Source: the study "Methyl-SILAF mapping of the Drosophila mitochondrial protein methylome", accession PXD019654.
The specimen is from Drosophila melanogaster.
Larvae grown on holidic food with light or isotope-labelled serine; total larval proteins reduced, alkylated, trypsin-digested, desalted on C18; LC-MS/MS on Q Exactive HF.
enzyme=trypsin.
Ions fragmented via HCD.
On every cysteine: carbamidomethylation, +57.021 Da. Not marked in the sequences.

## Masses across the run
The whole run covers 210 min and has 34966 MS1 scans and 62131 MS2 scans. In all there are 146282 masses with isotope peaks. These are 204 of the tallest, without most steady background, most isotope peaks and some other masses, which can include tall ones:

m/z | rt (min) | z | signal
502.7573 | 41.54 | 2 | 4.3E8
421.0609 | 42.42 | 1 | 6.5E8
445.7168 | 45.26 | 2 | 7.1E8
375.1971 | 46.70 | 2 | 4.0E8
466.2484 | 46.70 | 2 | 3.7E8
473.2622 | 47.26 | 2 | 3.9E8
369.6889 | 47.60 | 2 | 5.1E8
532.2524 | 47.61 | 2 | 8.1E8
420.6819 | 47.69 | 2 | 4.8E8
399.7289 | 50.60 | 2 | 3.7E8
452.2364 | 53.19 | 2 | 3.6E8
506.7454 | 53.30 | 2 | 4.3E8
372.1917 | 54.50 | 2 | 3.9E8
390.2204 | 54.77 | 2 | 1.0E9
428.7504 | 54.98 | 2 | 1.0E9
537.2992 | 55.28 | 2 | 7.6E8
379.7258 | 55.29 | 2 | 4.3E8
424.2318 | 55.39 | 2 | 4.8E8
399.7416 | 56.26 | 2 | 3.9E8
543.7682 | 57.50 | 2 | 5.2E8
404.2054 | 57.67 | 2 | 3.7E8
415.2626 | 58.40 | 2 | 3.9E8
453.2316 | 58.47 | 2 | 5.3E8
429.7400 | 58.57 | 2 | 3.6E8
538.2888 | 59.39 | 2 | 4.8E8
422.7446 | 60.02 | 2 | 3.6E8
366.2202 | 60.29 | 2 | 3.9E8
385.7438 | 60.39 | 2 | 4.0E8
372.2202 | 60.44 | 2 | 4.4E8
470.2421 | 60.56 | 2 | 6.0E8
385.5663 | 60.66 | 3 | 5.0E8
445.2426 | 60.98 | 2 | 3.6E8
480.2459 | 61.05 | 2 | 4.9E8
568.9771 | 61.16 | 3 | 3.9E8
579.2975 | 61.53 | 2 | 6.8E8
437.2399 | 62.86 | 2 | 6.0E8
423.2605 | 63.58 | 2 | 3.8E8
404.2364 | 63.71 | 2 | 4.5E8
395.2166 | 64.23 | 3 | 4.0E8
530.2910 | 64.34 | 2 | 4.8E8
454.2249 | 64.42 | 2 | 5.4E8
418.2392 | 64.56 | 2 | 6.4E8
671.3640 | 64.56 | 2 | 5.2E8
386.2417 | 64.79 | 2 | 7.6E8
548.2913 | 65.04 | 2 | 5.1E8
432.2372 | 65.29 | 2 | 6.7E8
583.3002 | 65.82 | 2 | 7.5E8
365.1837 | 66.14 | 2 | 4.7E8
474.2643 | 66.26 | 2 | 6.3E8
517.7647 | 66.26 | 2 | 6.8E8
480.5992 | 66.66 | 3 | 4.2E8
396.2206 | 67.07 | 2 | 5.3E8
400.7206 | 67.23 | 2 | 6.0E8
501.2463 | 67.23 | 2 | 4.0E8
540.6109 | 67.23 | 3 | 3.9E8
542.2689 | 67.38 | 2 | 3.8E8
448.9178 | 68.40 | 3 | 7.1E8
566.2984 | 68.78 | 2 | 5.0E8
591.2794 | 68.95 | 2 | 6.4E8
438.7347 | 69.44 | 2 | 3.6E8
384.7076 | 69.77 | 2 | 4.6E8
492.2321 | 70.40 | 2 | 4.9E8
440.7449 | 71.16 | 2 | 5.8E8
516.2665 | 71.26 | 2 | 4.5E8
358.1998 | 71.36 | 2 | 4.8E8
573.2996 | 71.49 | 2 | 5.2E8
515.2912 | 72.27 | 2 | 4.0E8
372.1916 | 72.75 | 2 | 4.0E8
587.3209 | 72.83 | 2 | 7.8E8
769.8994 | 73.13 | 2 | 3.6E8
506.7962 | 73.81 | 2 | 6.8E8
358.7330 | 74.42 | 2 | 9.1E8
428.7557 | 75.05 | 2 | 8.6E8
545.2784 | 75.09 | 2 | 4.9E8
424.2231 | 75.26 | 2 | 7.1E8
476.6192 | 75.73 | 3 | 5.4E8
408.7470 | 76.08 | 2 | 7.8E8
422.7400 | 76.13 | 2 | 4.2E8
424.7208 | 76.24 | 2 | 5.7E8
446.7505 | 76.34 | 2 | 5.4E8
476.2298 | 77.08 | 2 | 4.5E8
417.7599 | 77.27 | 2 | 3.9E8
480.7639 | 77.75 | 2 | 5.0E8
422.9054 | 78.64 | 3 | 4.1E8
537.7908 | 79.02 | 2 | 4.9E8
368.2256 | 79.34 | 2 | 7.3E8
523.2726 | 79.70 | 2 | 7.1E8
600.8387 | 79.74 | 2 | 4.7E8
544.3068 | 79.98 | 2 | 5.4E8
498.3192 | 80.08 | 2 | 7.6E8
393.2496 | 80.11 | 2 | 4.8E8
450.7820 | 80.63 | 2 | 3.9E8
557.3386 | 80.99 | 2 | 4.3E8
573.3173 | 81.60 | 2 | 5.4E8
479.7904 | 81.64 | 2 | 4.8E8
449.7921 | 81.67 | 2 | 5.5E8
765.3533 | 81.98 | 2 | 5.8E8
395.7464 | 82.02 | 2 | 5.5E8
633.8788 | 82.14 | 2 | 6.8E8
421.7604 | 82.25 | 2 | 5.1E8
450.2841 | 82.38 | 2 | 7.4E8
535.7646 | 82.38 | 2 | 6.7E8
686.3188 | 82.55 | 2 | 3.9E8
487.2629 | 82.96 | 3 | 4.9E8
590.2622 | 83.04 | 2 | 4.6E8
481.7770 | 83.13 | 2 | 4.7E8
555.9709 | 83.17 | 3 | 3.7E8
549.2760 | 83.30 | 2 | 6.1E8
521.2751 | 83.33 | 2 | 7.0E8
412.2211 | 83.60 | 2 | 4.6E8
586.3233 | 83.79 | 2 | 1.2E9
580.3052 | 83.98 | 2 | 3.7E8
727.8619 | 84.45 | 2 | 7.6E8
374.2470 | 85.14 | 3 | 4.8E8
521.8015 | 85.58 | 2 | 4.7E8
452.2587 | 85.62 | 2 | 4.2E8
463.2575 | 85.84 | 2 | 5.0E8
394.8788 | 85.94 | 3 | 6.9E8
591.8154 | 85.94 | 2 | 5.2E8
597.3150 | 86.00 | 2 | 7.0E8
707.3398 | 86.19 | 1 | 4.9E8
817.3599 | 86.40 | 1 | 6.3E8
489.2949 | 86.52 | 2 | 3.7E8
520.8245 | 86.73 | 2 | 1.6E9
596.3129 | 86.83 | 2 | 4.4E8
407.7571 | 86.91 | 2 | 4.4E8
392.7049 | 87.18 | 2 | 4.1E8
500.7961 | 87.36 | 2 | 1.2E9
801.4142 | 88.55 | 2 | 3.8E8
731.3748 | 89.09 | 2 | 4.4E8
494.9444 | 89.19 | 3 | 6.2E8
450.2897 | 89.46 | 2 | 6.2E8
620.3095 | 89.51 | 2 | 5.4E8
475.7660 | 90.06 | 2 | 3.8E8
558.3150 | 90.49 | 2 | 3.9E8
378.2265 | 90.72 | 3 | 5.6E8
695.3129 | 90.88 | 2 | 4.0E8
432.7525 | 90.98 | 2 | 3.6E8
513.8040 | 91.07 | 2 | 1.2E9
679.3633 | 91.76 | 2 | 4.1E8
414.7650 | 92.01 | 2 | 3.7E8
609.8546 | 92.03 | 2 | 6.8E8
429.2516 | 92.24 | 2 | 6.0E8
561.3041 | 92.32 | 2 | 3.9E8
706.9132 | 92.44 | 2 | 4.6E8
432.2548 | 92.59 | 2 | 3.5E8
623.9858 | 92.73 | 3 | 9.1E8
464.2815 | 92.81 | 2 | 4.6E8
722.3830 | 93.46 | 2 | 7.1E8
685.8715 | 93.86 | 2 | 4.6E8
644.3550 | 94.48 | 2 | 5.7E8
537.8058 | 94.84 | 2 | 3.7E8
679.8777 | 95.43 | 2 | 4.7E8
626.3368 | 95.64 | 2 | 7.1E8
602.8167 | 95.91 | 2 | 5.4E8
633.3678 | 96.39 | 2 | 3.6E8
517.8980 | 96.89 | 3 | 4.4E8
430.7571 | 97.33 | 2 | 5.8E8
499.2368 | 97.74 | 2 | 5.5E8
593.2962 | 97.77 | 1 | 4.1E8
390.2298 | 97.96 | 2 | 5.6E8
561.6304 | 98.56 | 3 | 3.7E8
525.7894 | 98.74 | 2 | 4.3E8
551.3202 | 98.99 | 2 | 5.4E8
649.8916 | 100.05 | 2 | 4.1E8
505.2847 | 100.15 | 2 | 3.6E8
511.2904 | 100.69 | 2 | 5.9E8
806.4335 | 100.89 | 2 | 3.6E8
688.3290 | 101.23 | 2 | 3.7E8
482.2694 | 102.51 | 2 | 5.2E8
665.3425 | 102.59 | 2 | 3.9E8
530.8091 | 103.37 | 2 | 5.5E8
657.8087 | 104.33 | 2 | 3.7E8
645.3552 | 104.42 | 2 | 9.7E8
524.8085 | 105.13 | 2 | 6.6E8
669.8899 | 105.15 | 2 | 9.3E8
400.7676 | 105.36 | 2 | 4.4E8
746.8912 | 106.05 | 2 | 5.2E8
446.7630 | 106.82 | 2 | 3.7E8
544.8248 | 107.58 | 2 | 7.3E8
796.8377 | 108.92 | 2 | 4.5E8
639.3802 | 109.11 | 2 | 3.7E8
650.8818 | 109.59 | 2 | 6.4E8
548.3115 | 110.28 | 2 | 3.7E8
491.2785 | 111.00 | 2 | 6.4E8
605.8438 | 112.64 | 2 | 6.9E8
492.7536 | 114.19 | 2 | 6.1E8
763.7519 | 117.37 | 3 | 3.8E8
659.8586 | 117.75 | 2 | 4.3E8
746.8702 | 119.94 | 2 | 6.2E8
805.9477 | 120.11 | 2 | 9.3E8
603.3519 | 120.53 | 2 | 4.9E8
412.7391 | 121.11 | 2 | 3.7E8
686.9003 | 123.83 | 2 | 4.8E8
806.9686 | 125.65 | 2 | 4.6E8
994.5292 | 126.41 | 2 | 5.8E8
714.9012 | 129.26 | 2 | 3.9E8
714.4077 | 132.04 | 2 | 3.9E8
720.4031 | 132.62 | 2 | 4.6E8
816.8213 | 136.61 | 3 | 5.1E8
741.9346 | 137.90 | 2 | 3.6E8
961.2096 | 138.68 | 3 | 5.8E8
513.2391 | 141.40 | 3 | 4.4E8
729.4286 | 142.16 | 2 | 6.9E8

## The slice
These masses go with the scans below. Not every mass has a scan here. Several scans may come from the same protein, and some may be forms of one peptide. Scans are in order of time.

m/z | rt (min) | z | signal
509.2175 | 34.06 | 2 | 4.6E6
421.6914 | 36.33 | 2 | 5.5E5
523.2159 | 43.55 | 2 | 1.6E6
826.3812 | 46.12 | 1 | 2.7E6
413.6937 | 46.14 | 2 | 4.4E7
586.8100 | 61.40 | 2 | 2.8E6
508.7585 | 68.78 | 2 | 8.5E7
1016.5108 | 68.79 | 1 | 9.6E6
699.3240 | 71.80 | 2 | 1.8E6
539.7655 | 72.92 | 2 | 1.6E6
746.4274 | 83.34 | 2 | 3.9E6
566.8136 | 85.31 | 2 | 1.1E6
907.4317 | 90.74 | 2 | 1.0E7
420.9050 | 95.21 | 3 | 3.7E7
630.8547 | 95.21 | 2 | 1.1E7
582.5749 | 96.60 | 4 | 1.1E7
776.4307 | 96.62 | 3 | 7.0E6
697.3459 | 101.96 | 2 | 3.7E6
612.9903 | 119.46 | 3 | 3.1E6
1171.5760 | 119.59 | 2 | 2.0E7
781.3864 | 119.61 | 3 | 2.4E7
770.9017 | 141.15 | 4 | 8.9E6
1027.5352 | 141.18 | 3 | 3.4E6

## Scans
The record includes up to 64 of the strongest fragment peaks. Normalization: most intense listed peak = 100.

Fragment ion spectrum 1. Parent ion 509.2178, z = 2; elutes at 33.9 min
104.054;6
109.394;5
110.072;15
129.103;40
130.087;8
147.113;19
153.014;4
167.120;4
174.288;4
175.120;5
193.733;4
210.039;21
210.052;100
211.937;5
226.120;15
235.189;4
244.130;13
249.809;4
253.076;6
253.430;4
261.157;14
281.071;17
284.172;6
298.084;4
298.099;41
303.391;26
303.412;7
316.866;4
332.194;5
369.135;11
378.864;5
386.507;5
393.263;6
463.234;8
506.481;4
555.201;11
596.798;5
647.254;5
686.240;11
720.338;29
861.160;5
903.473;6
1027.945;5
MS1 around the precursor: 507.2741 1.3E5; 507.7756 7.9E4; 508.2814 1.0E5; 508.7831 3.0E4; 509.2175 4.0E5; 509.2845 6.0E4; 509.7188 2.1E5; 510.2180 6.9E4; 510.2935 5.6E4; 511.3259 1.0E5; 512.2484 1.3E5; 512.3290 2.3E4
Sequences that fit:
- CHAADMANK [very strong]
Source protein: Medium-chain specific acyl-CoA dehydrogenase, mitochondrial (Mcad, Q9VSA3)
Peak assignments: 147.113: y1+ | 261.157: y2+ | 332.194: y3+ | 463.234: y4+ | 720.338: y7+ | 298.099: b2+ | 369.135: b3+ | 555.201: b5+ | 686.240: b6+ | 129.103: y1-H2O+ | 130.087: y1-NH3+ | 244.130: y2-NH3+ | 104.054: M immonium | 110.072: H immonium

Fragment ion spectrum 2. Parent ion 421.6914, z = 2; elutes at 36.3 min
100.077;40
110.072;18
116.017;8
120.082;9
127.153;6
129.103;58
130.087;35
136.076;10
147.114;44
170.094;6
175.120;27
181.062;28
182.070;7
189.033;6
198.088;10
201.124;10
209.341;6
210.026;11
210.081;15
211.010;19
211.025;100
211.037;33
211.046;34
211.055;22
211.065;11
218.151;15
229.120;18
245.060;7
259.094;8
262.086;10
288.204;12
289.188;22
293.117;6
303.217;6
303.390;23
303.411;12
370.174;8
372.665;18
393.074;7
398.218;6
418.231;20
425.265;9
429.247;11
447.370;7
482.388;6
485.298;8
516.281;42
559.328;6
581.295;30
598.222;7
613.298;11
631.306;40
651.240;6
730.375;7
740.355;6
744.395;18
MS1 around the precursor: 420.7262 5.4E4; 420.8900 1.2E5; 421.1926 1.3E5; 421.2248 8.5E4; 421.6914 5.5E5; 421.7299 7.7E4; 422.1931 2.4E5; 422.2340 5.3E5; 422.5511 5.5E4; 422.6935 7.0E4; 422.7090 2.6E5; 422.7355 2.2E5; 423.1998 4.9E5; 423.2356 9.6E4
Sequences that fit:
- NM[Oxidation]YEAAK [very strong]
Source protein: Medium-chain specific acyl-CoA dehydrogenase, mitochondrial (Mcad, Q9VSA3)
Peak assignments: 147.114: y1+ | 218.151: y2+ | 289.188: y3+ | 418.231: y4+ | 581.295: y5+ | 262.086: b2+ | 129.103: y1-H2O+ | 130.087: y1-NH3+ | 201.124: y2-NH3+ | 198.088: b2-CH4SO+ | 245.060: b2-NH3+ | 136.076: Y immonium

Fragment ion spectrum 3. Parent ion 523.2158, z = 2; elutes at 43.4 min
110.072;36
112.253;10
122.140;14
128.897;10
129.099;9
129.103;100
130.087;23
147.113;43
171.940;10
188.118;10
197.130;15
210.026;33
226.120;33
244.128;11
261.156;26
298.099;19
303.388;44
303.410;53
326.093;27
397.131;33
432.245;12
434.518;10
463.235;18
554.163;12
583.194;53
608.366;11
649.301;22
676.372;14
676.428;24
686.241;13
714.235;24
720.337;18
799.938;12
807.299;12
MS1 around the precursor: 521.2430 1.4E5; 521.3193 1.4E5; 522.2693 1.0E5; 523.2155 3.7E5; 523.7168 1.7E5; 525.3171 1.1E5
Compared with scan 1, the neutral mass is about 28.00 Da heavier. The peaks in common include that scan's y1+, y2+, y4+ and y7+. Shifted by that mass: scan 1's b2+ to 326.093, b3+ to 397.131, b5+ to 583.194, b6+ to 714.235.
Sequences that fit:
- [Formyl]-CHAADMANK [strong]
Source protein: Medium-chain specific acyl-CoA dehydrogenase, mitochondrial (Mcad, Q9VSA3)
Peak assignments: 147.113: y1+ | 261.156: y2+ | 463.235: y4+ | 649.301: y6+ | 720.337: y7+ | 326.093: b2+ | 397.131: b3+ | 583.194: b5+ | 714.235: b6+ | 129.103: y1-H2O+ | 130.087: y1-NH3+ | 244.128: y2-NH3+ | 298.099: a2+ | 686.241: a6+ | 110.072: H immonium

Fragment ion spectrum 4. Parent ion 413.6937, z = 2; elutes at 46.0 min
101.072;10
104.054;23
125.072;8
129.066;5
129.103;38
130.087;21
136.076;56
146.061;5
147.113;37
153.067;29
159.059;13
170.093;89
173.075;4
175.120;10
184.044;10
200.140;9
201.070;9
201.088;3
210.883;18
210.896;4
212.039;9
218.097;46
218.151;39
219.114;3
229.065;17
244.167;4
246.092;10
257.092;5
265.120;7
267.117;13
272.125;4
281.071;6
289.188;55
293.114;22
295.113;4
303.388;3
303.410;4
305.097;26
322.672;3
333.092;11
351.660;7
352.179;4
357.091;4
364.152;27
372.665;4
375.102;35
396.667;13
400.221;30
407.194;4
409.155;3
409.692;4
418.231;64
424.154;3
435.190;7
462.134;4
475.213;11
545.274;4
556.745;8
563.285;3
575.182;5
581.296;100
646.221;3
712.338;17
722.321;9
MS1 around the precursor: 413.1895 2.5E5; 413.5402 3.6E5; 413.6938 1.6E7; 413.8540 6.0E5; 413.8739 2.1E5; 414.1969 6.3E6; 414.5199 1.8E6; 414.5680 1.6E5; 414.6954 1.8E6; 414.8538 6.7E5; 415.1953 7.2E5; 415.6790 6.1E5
Relative to scan 2, this peptide measures about 16.00 Da lighter. Recurring here: that scan's y1+, y2+, y3+, y4+ and y5+. Moved by the same mass: scan 2's b2+ to 246.092.
Sequences that fit:
- NMYEAAK [very strong]
Source protein: Medium-chain specific acyl-CoA dehydrogenase, mitochondrial (Mcad, Q9VSA3)
Peak assignments: 147.113: y1+ | 218.151: y2+ | 289.188: y3+ | 418.231: y4+ | 581.296: y5+ | 712.338: y6+ | 246.092: b2+ | 409.155: b3+ | 129.103: y1-H2O+ | 130.087: y1-NH3+ | 200.140: y2-H2O+ | 400.221: y4-H2O+ | 563.285: y5-H2O+ | 229.065: b2-NH3+ | 218.097: a2+ | 201.088: int(EA) | 265.120: int(YE-CO) | 267.117: int(MY-CO) | 272.125: int(EAA) | 293.114: int(YE) | 295.113: int(MY) | 364.152: int(YEA) | 424.154: int(MYE) | 435.190: int(YEAA) | 104.054: M immonium | 136.076: Y immonium

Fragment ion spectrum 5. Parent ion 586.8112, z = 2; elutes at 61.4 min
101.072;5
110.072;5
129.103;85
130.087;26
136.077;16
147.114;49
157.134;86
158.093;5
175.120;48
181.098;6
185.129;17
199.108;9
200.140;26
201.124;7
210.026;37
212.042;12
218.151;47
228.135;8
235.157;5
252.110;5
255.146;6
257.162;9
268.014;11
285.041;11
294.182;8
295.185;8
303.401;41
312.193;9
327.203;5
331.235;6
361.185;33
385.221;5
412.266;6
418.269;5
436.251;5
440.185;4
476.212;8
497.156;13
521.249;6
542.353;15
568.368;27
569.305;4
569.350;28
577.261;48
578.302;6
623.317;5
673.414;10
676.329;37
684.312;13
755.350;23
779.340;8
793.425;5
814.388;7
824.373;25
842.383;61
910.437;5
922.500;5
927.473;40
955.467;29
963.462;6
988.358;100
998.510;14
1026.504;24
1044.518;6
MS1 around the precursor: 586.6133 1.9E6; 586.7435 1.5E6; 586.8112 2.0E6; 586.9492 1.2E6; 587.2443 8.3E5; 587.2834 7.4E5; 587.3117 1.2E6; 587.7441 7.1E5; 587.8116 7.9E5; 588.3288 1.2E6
Sequences that fit:
- RNSYYASIAK [very strong]
Source protein: Medium-chain specific acyl-CoA dehydrogenase, mitochondrial (Mcad, Q9VSA3)
Peak assignments: 147.114: y1+ | 218.151: y2+ | 331.235: y3+ | 418.269: y4+ | 521.249: b4+ | 684.312: b5+ | 755.350: b6+ | 842.383: b7+ | 955.467: b8+ | 1026.504: b9+ | 129.103: y1-H2O+ | 130.087: y1-NH3+ | 200.140: y2-H2O+ | 201.124: y2-NH3+ | 824.373: b7-H2O+ | 814.388: a7+ | 927.473: a8+ | 998.510: a9+ | 136.077: Y immonium

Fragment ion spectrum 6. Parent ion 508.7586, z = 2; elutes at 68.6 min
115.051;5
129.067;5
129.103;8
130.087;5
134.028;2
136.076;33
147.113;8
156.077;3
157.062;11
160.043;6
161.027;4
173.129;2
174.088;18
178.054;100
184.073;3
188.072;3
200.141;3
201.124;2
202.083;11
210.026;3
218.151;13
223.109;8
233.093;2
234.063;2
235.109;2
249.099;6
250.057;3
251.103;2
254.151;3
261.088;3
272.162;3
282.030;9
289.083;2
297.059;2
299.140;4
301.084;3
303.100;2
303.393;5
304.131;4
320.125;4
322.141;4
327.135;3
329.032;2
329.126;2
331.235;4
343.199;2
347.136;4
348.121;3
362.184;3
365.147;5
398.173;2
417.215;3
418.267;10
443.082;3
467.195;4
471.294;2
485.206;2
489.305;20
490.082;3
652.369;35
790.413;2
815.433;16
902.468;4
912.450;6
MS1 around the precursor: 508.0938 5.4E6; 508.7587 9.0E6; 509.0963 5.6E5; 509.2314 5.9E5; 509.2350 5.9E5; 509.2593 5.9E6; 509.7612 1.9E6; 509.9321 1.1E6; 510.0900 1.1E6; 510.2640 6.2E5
Relative to scan 5, the neutral mass is about 156.11 Da lighter. The peaks in common include that scan's y1+, y2+, y3+ and y4+. Moved by the same mass: scan 5's b4+ to 365.147 (b3+ here).
Sequences that fit:
- NSYYASIAK [very strong]
Source protein: Medium-chain specific acyl-CoA dehydrogenase, mitochondrial (Mcad, Q9VSA3)
Peak assignments: 147.113: y1+ | 218.151: y2+ | 331.235: y3+ | 418.267: y4+ | 489.305: y5+ | 652.369: y6+ | 815.433: y7+ | 902.468: y8+ | 202.083: b2+ | 365.147: b3+ | 129.103: y1-H2O+ | 130.087: y1-NH3+ | 200.141: y2-H2O+ | 201.124: y2-NH3+ | 471.294: y5-H2O+ | 184.073: b2-H2O+ | 347.136: b3-H2O+ | 348.121: b3-NH3+ | 174.088: a2+ | 223.109: int(SY-CO) | 233.093: int(SY-H2O) | 235.109: int(YA) | 251.103: int(SY) | 254.151: int(ASI-H2O) | 272.162: int(ASI) | 299.140: int(YY-CO) | 304.131: int(YAS-H2O) | 322.141: int(YAS) | 327.135: int(YY) | 343.199: int(ASIA) | 398.173: int(YYA) | 485.206: int(SYYA) | 136.076: Y immonium

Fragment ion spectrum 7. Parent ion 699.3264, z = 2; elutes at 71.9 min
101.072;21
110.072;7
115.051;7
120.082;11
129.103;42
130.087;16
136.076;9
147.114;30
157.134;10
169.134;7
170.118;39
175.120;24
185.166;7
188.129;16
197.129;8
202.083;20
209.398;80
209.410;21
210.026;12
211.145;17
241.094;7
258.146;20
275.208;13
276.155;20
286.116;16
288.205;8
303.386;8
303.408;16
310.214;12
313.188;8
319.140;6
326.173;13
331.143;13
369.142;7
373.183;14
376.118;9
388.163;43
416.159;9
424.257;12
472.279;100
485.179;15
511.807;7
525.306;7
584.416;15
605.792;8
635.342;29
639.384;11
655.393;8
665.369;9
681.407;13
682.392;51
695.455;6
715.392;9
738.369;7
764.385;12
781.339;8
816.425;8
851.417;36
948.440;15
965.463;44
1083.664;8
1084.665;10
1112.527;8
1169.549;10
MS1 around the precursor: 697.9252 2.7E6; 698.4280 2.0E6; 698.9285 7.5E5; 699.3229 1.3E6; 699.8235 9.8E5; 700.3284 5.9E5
Sequences that fit:
- GGNGFNSEYPVEK [very strong]
Source protein: Medium-chain specific acyl-CoA dehydrogenase, mitochondrial (Mcad, Q9VSA3)
Peak assignments: 147.114: y1+ | 276.155: y2+ | 472.279: y4+ | 635.342: y5+ | 764.385: y6+ | 851.417: y7+ | 965.463: y8+ | 1112.527: y9+ | 1169.549: y10+ | 115.051: b2+ | 286.116: b4+ | 129.103: y1-H2O+ | 130.087: y1-NH3+ | 258.146: y2-H2O+ | 948.440: y8-NH3+ | 416.159: b5-NH3+ | 319.140: int(NGF) | 326.173: int(PVE) | 120.082: F immonium | 136.076: Y immonium

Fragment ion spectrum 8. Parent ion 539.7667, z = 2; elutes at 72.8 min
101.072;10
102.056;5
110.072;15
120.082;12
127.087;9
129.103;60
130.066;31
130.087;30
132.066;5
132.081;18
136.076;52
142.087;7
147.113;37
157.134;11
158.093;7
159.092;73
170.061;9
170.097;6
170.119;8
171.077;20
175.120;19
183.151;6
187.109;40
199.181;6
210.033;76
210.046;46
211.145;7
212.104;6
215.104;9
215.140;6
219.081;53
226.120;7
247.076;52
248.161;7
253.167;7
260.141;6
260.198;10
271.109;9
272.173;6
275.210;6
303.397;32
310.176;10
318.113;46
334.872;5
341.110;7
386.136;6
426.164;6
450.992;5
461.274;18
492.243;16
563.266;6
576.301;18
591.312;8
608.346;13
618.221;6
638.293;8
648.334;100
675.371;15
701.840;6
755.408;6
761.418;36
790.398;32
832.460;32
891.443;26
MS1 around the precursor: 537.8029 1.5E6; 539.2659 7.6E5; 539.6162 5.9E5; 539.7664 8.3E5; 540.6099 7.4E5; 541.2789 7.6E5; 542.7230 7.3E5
Sequences that fit:
- DMAIGVETSR [very strong]
Source protein: Medium-chain specific acyl-CoA dehydrogenase, mitochondrial (Mcad, Q9VSA3)
Peak assignments: 175.120: y1+ | 492.243: y4+ | 591.312: y5+ | 648.334: y6+ | 761.418: y7+ | 832.460: y8+ | 247.076: b2+ | 318.113: b3+ | 158.093: y1-NH3+ | 219.081: a2+ | 102.056: E immonium

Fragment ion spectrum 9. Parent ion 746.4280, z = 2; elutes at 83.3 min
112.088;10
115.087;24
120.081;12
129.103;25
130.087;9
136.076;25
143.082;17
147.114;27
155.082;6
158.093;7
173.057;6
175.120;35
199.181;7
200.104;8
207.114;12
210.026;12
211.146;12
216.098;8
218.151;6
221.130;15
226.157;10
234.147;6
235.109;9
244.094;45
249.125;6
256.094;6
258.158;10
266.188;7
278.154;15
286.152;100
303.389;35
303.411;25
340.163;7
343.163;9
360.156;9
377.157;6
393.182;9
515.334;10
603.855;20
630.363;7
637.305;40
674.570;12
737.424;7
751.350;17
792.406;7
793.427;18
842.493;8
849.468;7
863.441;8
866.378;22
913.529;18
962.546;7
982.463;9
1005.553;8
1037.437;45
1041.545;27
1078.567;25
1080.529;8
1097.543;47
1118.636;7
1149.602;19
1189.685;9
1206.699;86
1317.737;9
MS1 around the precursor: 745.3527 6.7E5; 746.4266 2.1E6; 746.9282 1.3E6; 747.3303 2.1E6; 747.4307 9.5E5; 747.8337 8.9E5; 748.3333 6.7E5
Sequences that fit:
- [Formyl]-TRPPVAAGAVGLAQR [weak]
- T[Formyl]RPPVAAGAVGLAQR [very weak]
Source protein: Medium-chain specific acyl-CoA dehydrogenase, mitochondrial (Mcad, Q9VSA3), if the peptide is right
Peak assignments, assuming the first: 175.120: y1+ | 842.493: y9+ | 913.529: y10+ | 1206.699: y13+ | 603.855: y13++ | 286.152: b2+ | 849.468: b9+ | 1005.553: b11+ | 1118.636: b12+ | 1189.685: b13+ | 1317.737: b14+ | 158.093: y1-NH3+ | 258.158: a2+ | 737.424: precursor-H2O++ | 200.104: int(AAG) | 112.088: R-NH3 immonium

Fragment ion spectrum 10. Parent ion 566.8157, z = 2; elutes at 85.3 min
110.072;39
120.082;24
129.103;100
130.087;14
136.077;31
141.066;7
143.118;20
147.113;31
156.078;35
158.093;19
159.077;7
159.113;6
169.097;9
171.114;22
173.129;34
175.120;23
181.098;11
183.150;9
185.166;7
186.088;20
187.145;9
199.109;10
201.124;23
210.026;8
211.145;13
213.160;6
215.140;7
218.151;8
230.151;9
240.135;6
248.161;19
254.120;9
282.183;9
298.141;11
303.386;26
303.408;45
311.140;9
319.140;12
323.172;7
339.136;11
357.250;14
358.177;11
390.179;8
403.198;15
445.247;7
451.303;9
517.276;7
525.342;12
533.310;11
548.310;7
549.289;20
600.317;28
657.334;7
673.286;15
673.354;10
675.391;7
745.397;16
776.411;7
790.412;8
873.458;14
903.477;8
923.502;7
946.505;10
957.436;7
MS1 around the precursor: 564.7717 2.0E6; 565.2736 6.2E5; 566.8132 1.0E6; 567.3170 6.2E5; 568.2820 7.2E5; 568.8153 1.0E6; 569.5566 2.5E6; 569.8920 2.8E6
Sequences that fit:
- KTFGVPIAYH [moderate]
Source protein: Medium-chain specific acyl-CoA dehydrogenase, mitochondrial (Mcad, Q9VSA3), if the peptide is right
Peak assignments: 156.078: y1+ | 319.140: y2+ | 390.179: y3+ | 600.317: y5+ | 903.477: y8+ | 230.151: b2+ | 533.310: b5+ | 282.183: int(PIA) | 445.247: int(PIAY) | 110.072: H immonium | 120.082: F immonium | 136.077: Y immonium

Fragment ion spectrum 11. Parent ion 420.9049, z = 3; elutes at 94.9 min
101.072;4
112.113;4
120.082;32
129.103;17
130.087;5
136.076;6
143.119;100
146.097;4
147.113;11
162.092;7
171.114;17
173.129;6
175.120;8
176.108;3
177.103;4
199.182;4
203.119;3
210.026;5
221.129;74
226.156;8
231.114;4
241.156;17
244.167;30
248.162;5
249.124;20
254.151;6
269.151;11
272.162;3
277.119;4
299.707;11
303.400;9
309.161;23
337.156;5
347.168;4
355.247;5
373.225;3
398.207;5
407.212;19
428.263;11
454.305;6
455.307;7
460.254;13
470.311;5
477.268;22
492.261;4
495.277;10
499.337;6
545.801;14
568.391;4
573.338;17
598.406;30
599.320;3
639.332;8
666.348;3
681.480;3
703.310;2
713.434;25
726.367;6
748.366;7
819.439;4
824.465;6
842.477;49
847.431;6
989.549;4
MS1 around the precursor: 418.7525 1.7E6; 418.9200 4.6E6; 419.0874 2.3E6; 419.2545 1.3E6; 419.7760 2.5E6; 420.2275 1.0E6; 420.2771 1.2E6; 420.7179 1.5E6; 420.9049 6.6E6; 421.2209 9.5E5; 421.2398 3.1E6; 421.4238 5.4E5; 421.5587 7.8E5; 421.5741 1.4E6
Sequences that fit:
- GITFEDVRVPK [very strong]
Source protein: Medium-chain specific acyl-CoA dehydrogenase, mitochondrial (Mcad, Q9VSA3)
Peak assignments: 147.113: y1+ | 244.167: y2+ | 499.337: y4+ | 598.406: y5+ | 299.707: y5++ | 713.434: y6+ | 842.477: y7+ | 989.549: y8+ | 495.277: y8++ | 545.801: y9++ | 171.114: b2+ | 272.162: b3+ | 129.103: y1-H2O+ | 130.087: y1-NH3+ | 226.156: y2-H2O+ | 824.465: y7-H2O+ | 254.151: b3-H2O+ | 143.119: a2+ | 221.129: int(TF-CO) | 231.114: int(TF-H2O) | 249.124: int(TF) | 277.119: int(FE) | 355.247: int(VRV) | 120.082: F immonium

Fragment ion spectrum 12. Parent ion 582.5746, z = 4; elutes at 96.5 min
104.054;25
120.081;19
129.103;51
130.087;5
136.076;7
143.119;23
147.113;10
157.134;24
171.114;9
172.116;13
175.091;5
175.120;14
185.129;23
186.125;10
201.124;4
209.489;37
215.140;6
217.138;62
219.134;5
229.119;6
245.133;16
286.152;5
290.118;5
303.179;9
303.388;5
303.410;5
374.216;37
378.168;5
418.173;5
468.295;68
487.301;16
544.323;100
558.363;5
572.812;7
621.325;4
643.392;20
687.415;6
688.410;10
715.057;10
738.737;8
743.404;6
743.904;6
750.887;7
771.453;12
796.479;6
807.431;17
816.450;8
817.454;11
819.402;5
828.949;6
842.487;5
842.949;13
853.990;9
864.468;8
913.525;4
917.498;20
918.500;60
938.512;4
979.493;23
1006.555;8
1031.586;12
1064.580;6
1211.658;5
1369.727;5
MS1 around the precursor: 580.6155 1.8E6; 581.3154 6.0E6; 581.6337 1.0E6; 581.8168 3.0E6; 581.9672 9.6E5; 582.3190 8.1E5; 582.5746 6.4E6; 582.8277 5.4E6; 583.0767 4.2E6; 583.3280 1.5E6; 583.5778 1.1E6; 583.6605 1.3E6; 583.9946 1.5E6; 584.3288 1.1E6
Sequences that fit:
- IAMGTFDKTRPPVAAGAVGLAQR [very strong]
Source protein: Medium-chain specific acyl-CoA dehydrogenase, mitochondrial (Mcad, Q9VSA3)
Peak assignments: 175.120: y1+ | 303.179: y2+ | 374.216: y3+ | 487.301: y4+ | 544.323: y5+ | 643.392: y6+ | 771.453: y8+ | 842.487: y9+ | 913.525: y10+ | 796.479: y16++ | 853.990: y17++ | 1006.555: y20++ | 715.057: y21+++ | 738.737: y22+++ | 185.129: b2+ | 743.404: b14++ | 807.431: b16++ | 842.949: b17++ | 286.152: y2-NH3+ | 157.134: a2+ | 143.119: int(VA-CO) | 171.114: int(VA) | 290.118: int(MGT) | 104.054: M immonium | 120.081: F immonium | 743.904: b14++ iso1

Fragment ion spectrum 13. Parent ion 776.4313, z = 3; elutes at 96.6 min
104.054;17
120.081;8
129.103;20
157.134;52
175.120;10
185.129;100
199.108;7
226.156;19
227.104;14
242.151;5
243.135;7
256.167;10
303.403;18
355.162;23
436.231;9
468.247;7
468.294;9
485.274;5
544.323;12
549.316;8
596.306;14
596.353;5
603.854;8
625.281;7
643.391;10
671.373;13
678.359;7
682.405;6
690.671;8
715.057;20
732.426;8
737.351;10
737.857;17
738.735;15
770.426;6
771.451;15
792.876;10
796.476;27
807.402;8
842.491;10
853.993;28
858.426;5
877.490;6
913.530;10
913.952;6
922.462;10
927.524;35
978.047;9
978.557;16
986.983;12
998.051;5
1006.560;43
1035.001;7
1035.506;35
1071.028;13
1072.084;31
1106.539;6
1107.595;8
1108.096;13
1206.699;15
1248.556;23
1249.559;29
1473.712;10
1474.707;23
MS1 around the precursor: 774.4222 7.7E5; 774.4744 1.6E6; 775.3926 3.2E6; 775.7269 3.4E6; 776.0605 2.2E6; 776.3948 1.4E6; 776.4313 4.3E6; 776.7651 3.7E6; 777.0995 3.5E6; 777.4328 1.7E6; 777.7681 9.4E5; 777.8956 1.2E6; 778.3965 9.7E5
The same neutral mass as scan 12, in a different charge state and at about the same time. Shared peaks include that scan's y8+, y9+, y10+, y16++, y17++, y20++, y21+++ and y22+++.
Sequences that fit:
- IAMGTFDKTRPPVAAGAVGLAQR [very strong]
Source protein: Medium-chain specific acyl-CoA dehydrogenase, mitochondrial (Mcad, Q9VSA3)
Peak assignments: 175.120: y1+ | 544.323: y5+ | 643.391: y6+ | 771.451: y8+ | 842.491: y9+ | 913.530: y10+ | 1206.699: y13+ | 603.854: y13++ | 732.426: y15++ | 796.476: y16++ | 853.993: y17++ | 927.524: y18++ | 978.047: y19++ | 1006.560: y20++ | 671.373: y20+++ | 1072.084: y21++ | 715.057: y21+++ | 1107.595: y22++ | 738.735: y22+++ | 185.129: b2+ | 998.051: y20-NH3++ | 157.134: a2+ | 770.426: precursor-H2O+++ | 242.151: int(VAA) | 104.054: M immonium | 120.081: F immonium | 978.557: y19++ iso1 | 1108.096: y22++ iso1
Likely co-fragmented peptide: LAAPEQLQPKPDNDEELGFGR (3+), giving 256.167: b3+ | 436.231: y4+ | 549.316: y5+ | 678.359: y6+ | 807.402: y7+ | 1248.556: y11+ | 1473.712: y13+

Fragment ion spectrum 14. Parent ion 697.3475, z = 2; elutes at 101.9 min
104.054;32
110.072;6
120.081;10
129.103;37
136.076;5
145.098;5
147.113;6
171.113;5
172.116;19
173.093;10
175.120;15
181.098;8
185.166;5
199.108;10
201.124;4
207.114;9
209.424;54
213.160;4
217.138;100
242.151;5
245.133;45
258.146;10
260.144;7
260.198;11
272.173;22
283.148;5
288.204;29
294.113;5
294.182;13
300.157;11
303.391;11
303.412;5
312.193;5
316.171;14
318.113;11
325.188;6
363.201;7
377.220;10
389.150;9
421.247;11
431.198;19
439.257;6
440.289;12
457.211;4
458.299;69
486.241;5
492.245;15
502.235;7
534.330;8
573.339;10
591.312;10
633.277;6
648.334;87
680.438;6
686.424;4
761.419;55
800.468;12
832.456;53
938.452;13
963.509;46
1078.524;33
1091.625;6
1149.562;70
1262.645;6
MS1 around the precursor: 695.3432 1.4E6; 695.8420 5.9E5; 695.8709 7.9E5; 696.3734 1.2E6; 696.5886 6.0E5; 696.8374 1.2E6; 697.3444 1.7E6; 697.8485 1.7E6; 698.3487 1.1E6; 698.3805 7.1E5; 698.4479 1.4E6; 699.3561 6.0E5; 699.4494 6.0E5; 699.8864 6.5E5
Against scan 8, this peptide measures about 315.16 Da heavier. Recurring here: that scan's y1+, y4+, y5+, y6+, y7+ and y8+. Shifted by that mass: scan 8's b3+ to 633.277 (b6+ here).
Sequences that fit:
- MLADMAIGVETSR [very strong]
Source protein: Medium-chain specific acyl-CoA dehydrogenase, mitochondrial (Mcad, Q9VSA3)
Peak assignments: 175.120: y1+ | 363.201: y3+ | 492.245: y4+ | 591.312: y5+ | 648.334: y6+ | 761.419: y7+ | 832.456: y8+ | 1078.524: y10+ | 1149.562: y11+ | 1262.645: y12+ | 245.133: b2+ | 316.171: b3+ | 431.198: b4+ | 633.277: b6+ | 217.138: a2+ | 171.113: int(IG) | 242.151: int(AIG) | 300.157: int(LAD) | 318.113: int(ADM) | 389.150: int(ADMA) | 104.054: M immonium

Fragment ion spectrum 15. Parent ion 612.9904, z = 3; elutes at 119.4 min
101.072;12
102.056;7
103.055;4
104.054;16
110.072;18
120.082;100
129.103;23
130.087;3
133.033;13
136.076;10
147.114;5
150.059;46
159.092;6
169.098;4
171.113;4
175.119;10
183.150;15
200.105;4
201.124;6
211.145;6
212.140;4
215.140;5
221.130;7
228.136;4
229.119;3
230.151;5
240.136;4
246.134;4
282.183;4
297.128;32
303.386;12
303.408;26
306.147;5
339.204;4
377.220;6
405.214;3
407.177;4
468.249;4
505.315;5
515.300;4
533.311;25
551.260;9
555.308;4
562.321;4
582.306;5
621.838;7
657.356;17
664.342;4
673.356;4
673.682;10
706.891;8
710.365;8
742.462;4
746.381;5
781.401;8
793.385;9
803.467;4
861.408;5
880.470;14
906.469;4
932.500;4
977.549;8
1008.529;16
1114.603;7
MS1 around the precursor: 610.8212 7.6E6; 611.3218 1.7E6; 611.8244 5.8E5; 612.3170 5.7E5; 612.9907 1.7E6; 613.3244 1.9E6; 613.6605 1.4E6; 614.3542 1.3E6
Sequences that fit:
- KTFGVPIAYHQAVQFM [very strong]
Source protein: Medium-chain specific acyl-CoA dehydrogenase, mitochondrial (Mcad, Q9VSA3)
Peak assignments: 150.059: y1+ | 297.128: y2+ | 230.151: b2+ | 377.220: b3+ | 533.311: b5+ | 977.549: b9+ | 1114.603: b10+ | 621.838: b11++ | 657.356: b12++ | 706.891: b13++ | 407.177: y3-H2O+ | 212.140: b2-H2O+ | 515.300: b5-H2O+ | 505.315: a5+ | 171.113: int(AV) | 183.150: int(PI-CO) | 200.105: int(QA) | 211.145: int(PI) | 228.136: int(VQ) | 282.183: int(PIA) | 306.147: int(TFG) | 405.214: int(TFGV) | 582.306: int(PIAYH) | 710.365: int(PIAYHQ) | 101.072: Q immonium | 104.054: M immonium | 110.072: H immonium | 120.082: F immonium | 136.076: Y immonium

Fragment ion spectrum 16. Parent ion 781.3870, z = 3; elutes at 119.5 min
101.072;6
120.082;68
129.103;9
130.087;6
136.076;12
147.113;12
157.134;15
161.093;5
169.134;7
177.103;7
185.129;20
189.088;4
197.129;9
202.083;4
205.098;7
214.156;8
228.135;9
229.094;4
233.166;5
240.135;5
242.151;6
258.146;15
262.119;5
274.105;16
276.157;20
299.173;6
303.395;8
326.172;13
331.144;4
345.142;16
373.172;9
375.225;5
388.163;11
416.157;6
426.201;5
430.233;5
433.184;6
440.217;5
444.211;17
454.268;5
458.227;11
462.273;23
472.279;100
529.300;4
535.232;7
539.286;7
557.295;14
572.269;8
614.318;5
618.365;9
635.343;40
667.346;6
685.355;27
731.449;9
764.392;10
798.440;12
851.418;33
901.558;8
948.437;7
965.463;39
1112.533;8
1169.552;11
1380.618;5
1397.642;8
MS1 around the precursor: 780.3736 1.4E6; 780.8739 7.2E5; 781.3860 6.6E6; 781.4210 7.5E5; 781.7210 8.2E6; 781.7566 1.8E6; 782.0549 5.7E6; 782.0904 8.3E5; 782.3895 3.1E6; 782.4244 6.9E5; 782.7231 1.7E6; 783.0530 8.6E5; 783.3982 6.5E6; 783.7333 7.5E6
Against scan 7, this peptide measures about 944.50 Da heavier. The peaks in common include that scan's y2+, y4+, y5+, y6+, y7+, y8+, y9+ and y10+.
Sequences that fit:
- IASDAVQIFGGNGFNSEYPVEK [very strong]
Source protein: Medium-chain specific acyl-CoA dehydrogenase, mitochondrial (Mcad, Q9VSA3)
Peak assignments: 147.113: y1+ | 276.157: y2+ | 375.225: y3+ | 472.279: y4+ | 635.343: y5+ | 764.392: y6+ | 851.418: y7+ | 965.463: y8+ | 1112.533: y9+ | 1169.552: y10+ | 1397.642: y13+ | 185.129: b2+ | 458.227: b5+ | 557.295: b6+ | 685.355: b7+ | 798.440: b8+ | 129.103: y1-H2O+ | 130.087: y1-NH3+ | 258.146: y2-H2O+ | 454.268: y4-H2O+ | 948.437: y8-NH3+ | 1380.618: y13-NH3+ | 440.217: b5-H2O+ | 539.286: b6-H2O+ | 667.346: b7-H2O+ | 157.134: a2+ | 430.233: a5+ | 529.300: a6+ | 169.134: int(PV-CO) | 177.103: int(FG-CO) | 197.129: int(PV) | 202.083: int(NS) | 205.098: int(FG) | 214.156: int(QI-CO) | 228.135: int(VQ) | 229.094: int(GGN) | 242.151: int(QI) | 262.119: int(FN) | 274.105: int(ASD) | 299.173: int(AVQ) | 326.172: int(PVE) | 345.142: int(ASDA) | 373.172: int(SDAV) | 433.184: int(NGFN) | 101.072: Q immonium | 120.082: F immonium | 136.076: Y immonium

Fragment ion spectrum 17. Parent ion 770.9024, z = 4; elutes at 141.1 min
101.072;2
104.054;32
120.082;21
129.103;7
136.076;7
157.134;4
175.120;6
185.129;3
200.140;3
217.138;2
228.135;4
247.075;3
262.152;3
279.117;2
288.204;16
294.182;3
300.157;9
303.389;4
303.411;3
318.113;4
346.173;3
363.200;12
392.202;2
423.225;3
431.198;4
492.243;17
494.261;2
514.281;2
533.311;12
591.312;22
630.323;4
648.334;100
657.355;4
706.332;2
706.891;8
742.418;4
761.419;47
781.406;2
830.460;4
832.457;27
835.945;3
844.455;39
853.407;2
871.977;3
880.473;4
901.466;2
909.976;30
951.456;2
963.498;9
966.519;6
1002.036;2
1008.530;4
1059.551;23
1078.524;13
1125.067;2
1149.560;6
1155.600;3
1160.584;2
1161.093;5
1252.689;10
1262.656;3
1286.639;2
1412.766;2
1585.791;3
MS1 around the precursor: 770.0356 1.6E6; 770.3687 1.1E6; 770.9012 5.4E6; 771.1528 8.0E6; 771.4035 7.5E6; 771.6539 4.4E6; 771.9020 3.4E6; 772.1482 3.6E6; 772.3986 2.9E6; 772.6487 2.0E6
Relative to scan 15, the neutral mass is about 1243.63 Da heavier. The peaks in common include that scan's b5+, b12++ and b13++.
Sequences that fit:
- KTFGVPIAYHQAVQFMLADMAIGVETSR [very strong]
Source protein: Medium-chain specific acyl-CoA dehydrogenase, mitochondrial (Mcad, Q9VSA3)
Peak assignments: 175.120: y1+ | 262.152: y2+ | 363.200: y3+ | 492.243: y4+ | 591.312: y5+ | 648.334: y6+ | 761.419: y7+ | 832.457: y8+ | 963.498: y9+ | 1078.524: y10+ | 1149.560: y11+ | 1262.656: y12+ | 533.311: b5+ | 657.355: b12++ | 1412.766: b13+ | 706.891: b13++ | 514.281: b14+++ | 844.455: b15++ | 909.976: b16++ | 966.519: b17++ | 1002.036: b18++ | 1059.551: b19++ | 1125.067: b20++ | 1160.584: b21++ | 346.173: y3-NH3+ | 630.323: y6-H2O+ | 835.945: b15-NH3++ | 901.466: b16-NH3++ | 157.134: int(IA-CO) | 185.129: int(IA) | 200.140: int(VQ-CO) | 228.135: int(VQ) | 247.075: int(DM) | 279.117: int(FM) | 300.157: int(LAD) | 318.113: int(ADM) | 392.202: int(FML) | 431.198: int(MLAD) | 101.072: Q immonium | 104.054: M immonium | 120.082: F immonium | 136.076: Y immonium | 1161.093: b21++ iso1

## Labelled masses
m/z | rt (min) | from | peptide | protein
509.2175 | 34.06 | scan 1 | CHAADMANK | Mcad
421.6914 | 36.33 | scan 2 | NM[Oxidation]YEAAK | Mcad
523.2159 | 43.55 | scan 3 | [Formyl]-CHAADMANK | Mcad
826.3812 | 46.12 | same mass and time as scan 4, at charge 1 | NMYEAAK | Mcad
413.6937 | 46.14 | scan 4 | NMYEAAK | Mcad
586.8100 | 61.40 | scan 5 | RNSYYASIAK | Mcad
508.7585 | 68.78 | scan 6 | NSYYASIAK | Mcad
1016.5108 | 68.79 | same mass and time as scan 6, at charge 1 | NSYYASIAK | Mcad
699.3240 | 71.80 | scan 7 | GGNGFNSEYPVEK | Mcad
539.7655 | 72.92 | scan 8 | DMAIGVETSR | Mcad
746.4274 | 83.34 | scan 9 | [Formyl]-TRPPVAAGAVGLAQR (only a guess) | Mcad, if the peptide is right
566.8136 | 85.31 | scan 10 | KTFGVPIAYH (uncertain) | Mcad, if the peptide is right
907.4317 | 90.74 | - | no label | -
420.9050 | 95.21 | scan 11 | GITFEDVRVPK | Mcad
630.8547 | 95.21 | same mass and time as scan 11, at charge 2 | GITFEDVRVPK | Mcad
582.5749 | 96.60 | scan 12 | IAMGTFDKTRPPVAAGAVGLAQR | Mcad
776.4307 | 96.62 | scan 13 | IAMGTFDKTRPPVAAGAVGLAQR | Mcad
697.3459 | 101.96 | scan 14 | MLADMAIGVETSR | Mcad
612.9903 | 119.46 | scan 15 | KTFGVPIAYHQAVQFM | Mcad
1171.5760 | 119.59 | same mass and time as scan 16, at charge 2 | IASDAVQIFGGNGFNSEYPVEK | Mcad
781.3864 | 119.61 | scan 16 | IASDAVQIFGGNGFNSEYPVEK | Mcad
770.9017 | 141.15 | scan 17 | KTFGVPIAYHQAVQFMLADMAIGVETSR | Mcad
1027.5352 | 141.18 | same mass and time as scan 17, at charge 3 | KTFGVPIAYHQAVQFMLADMAIGVETSR | Mcad

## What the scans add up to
- Scans 1, 2, 3, 4, 5, 6, 7, 8, 11, 12, 13, 14, 15, 16 and 17: 12 peptides of Medium-chain specific acyl-CoA dehydrogenase, mitochondrial (Mcad, Q9VSA3). These scans cover residues 245-255, 268-290, 303-330, 345-385 and 410-416 of its 419 residues. Scans 9 and 10 may belong here too.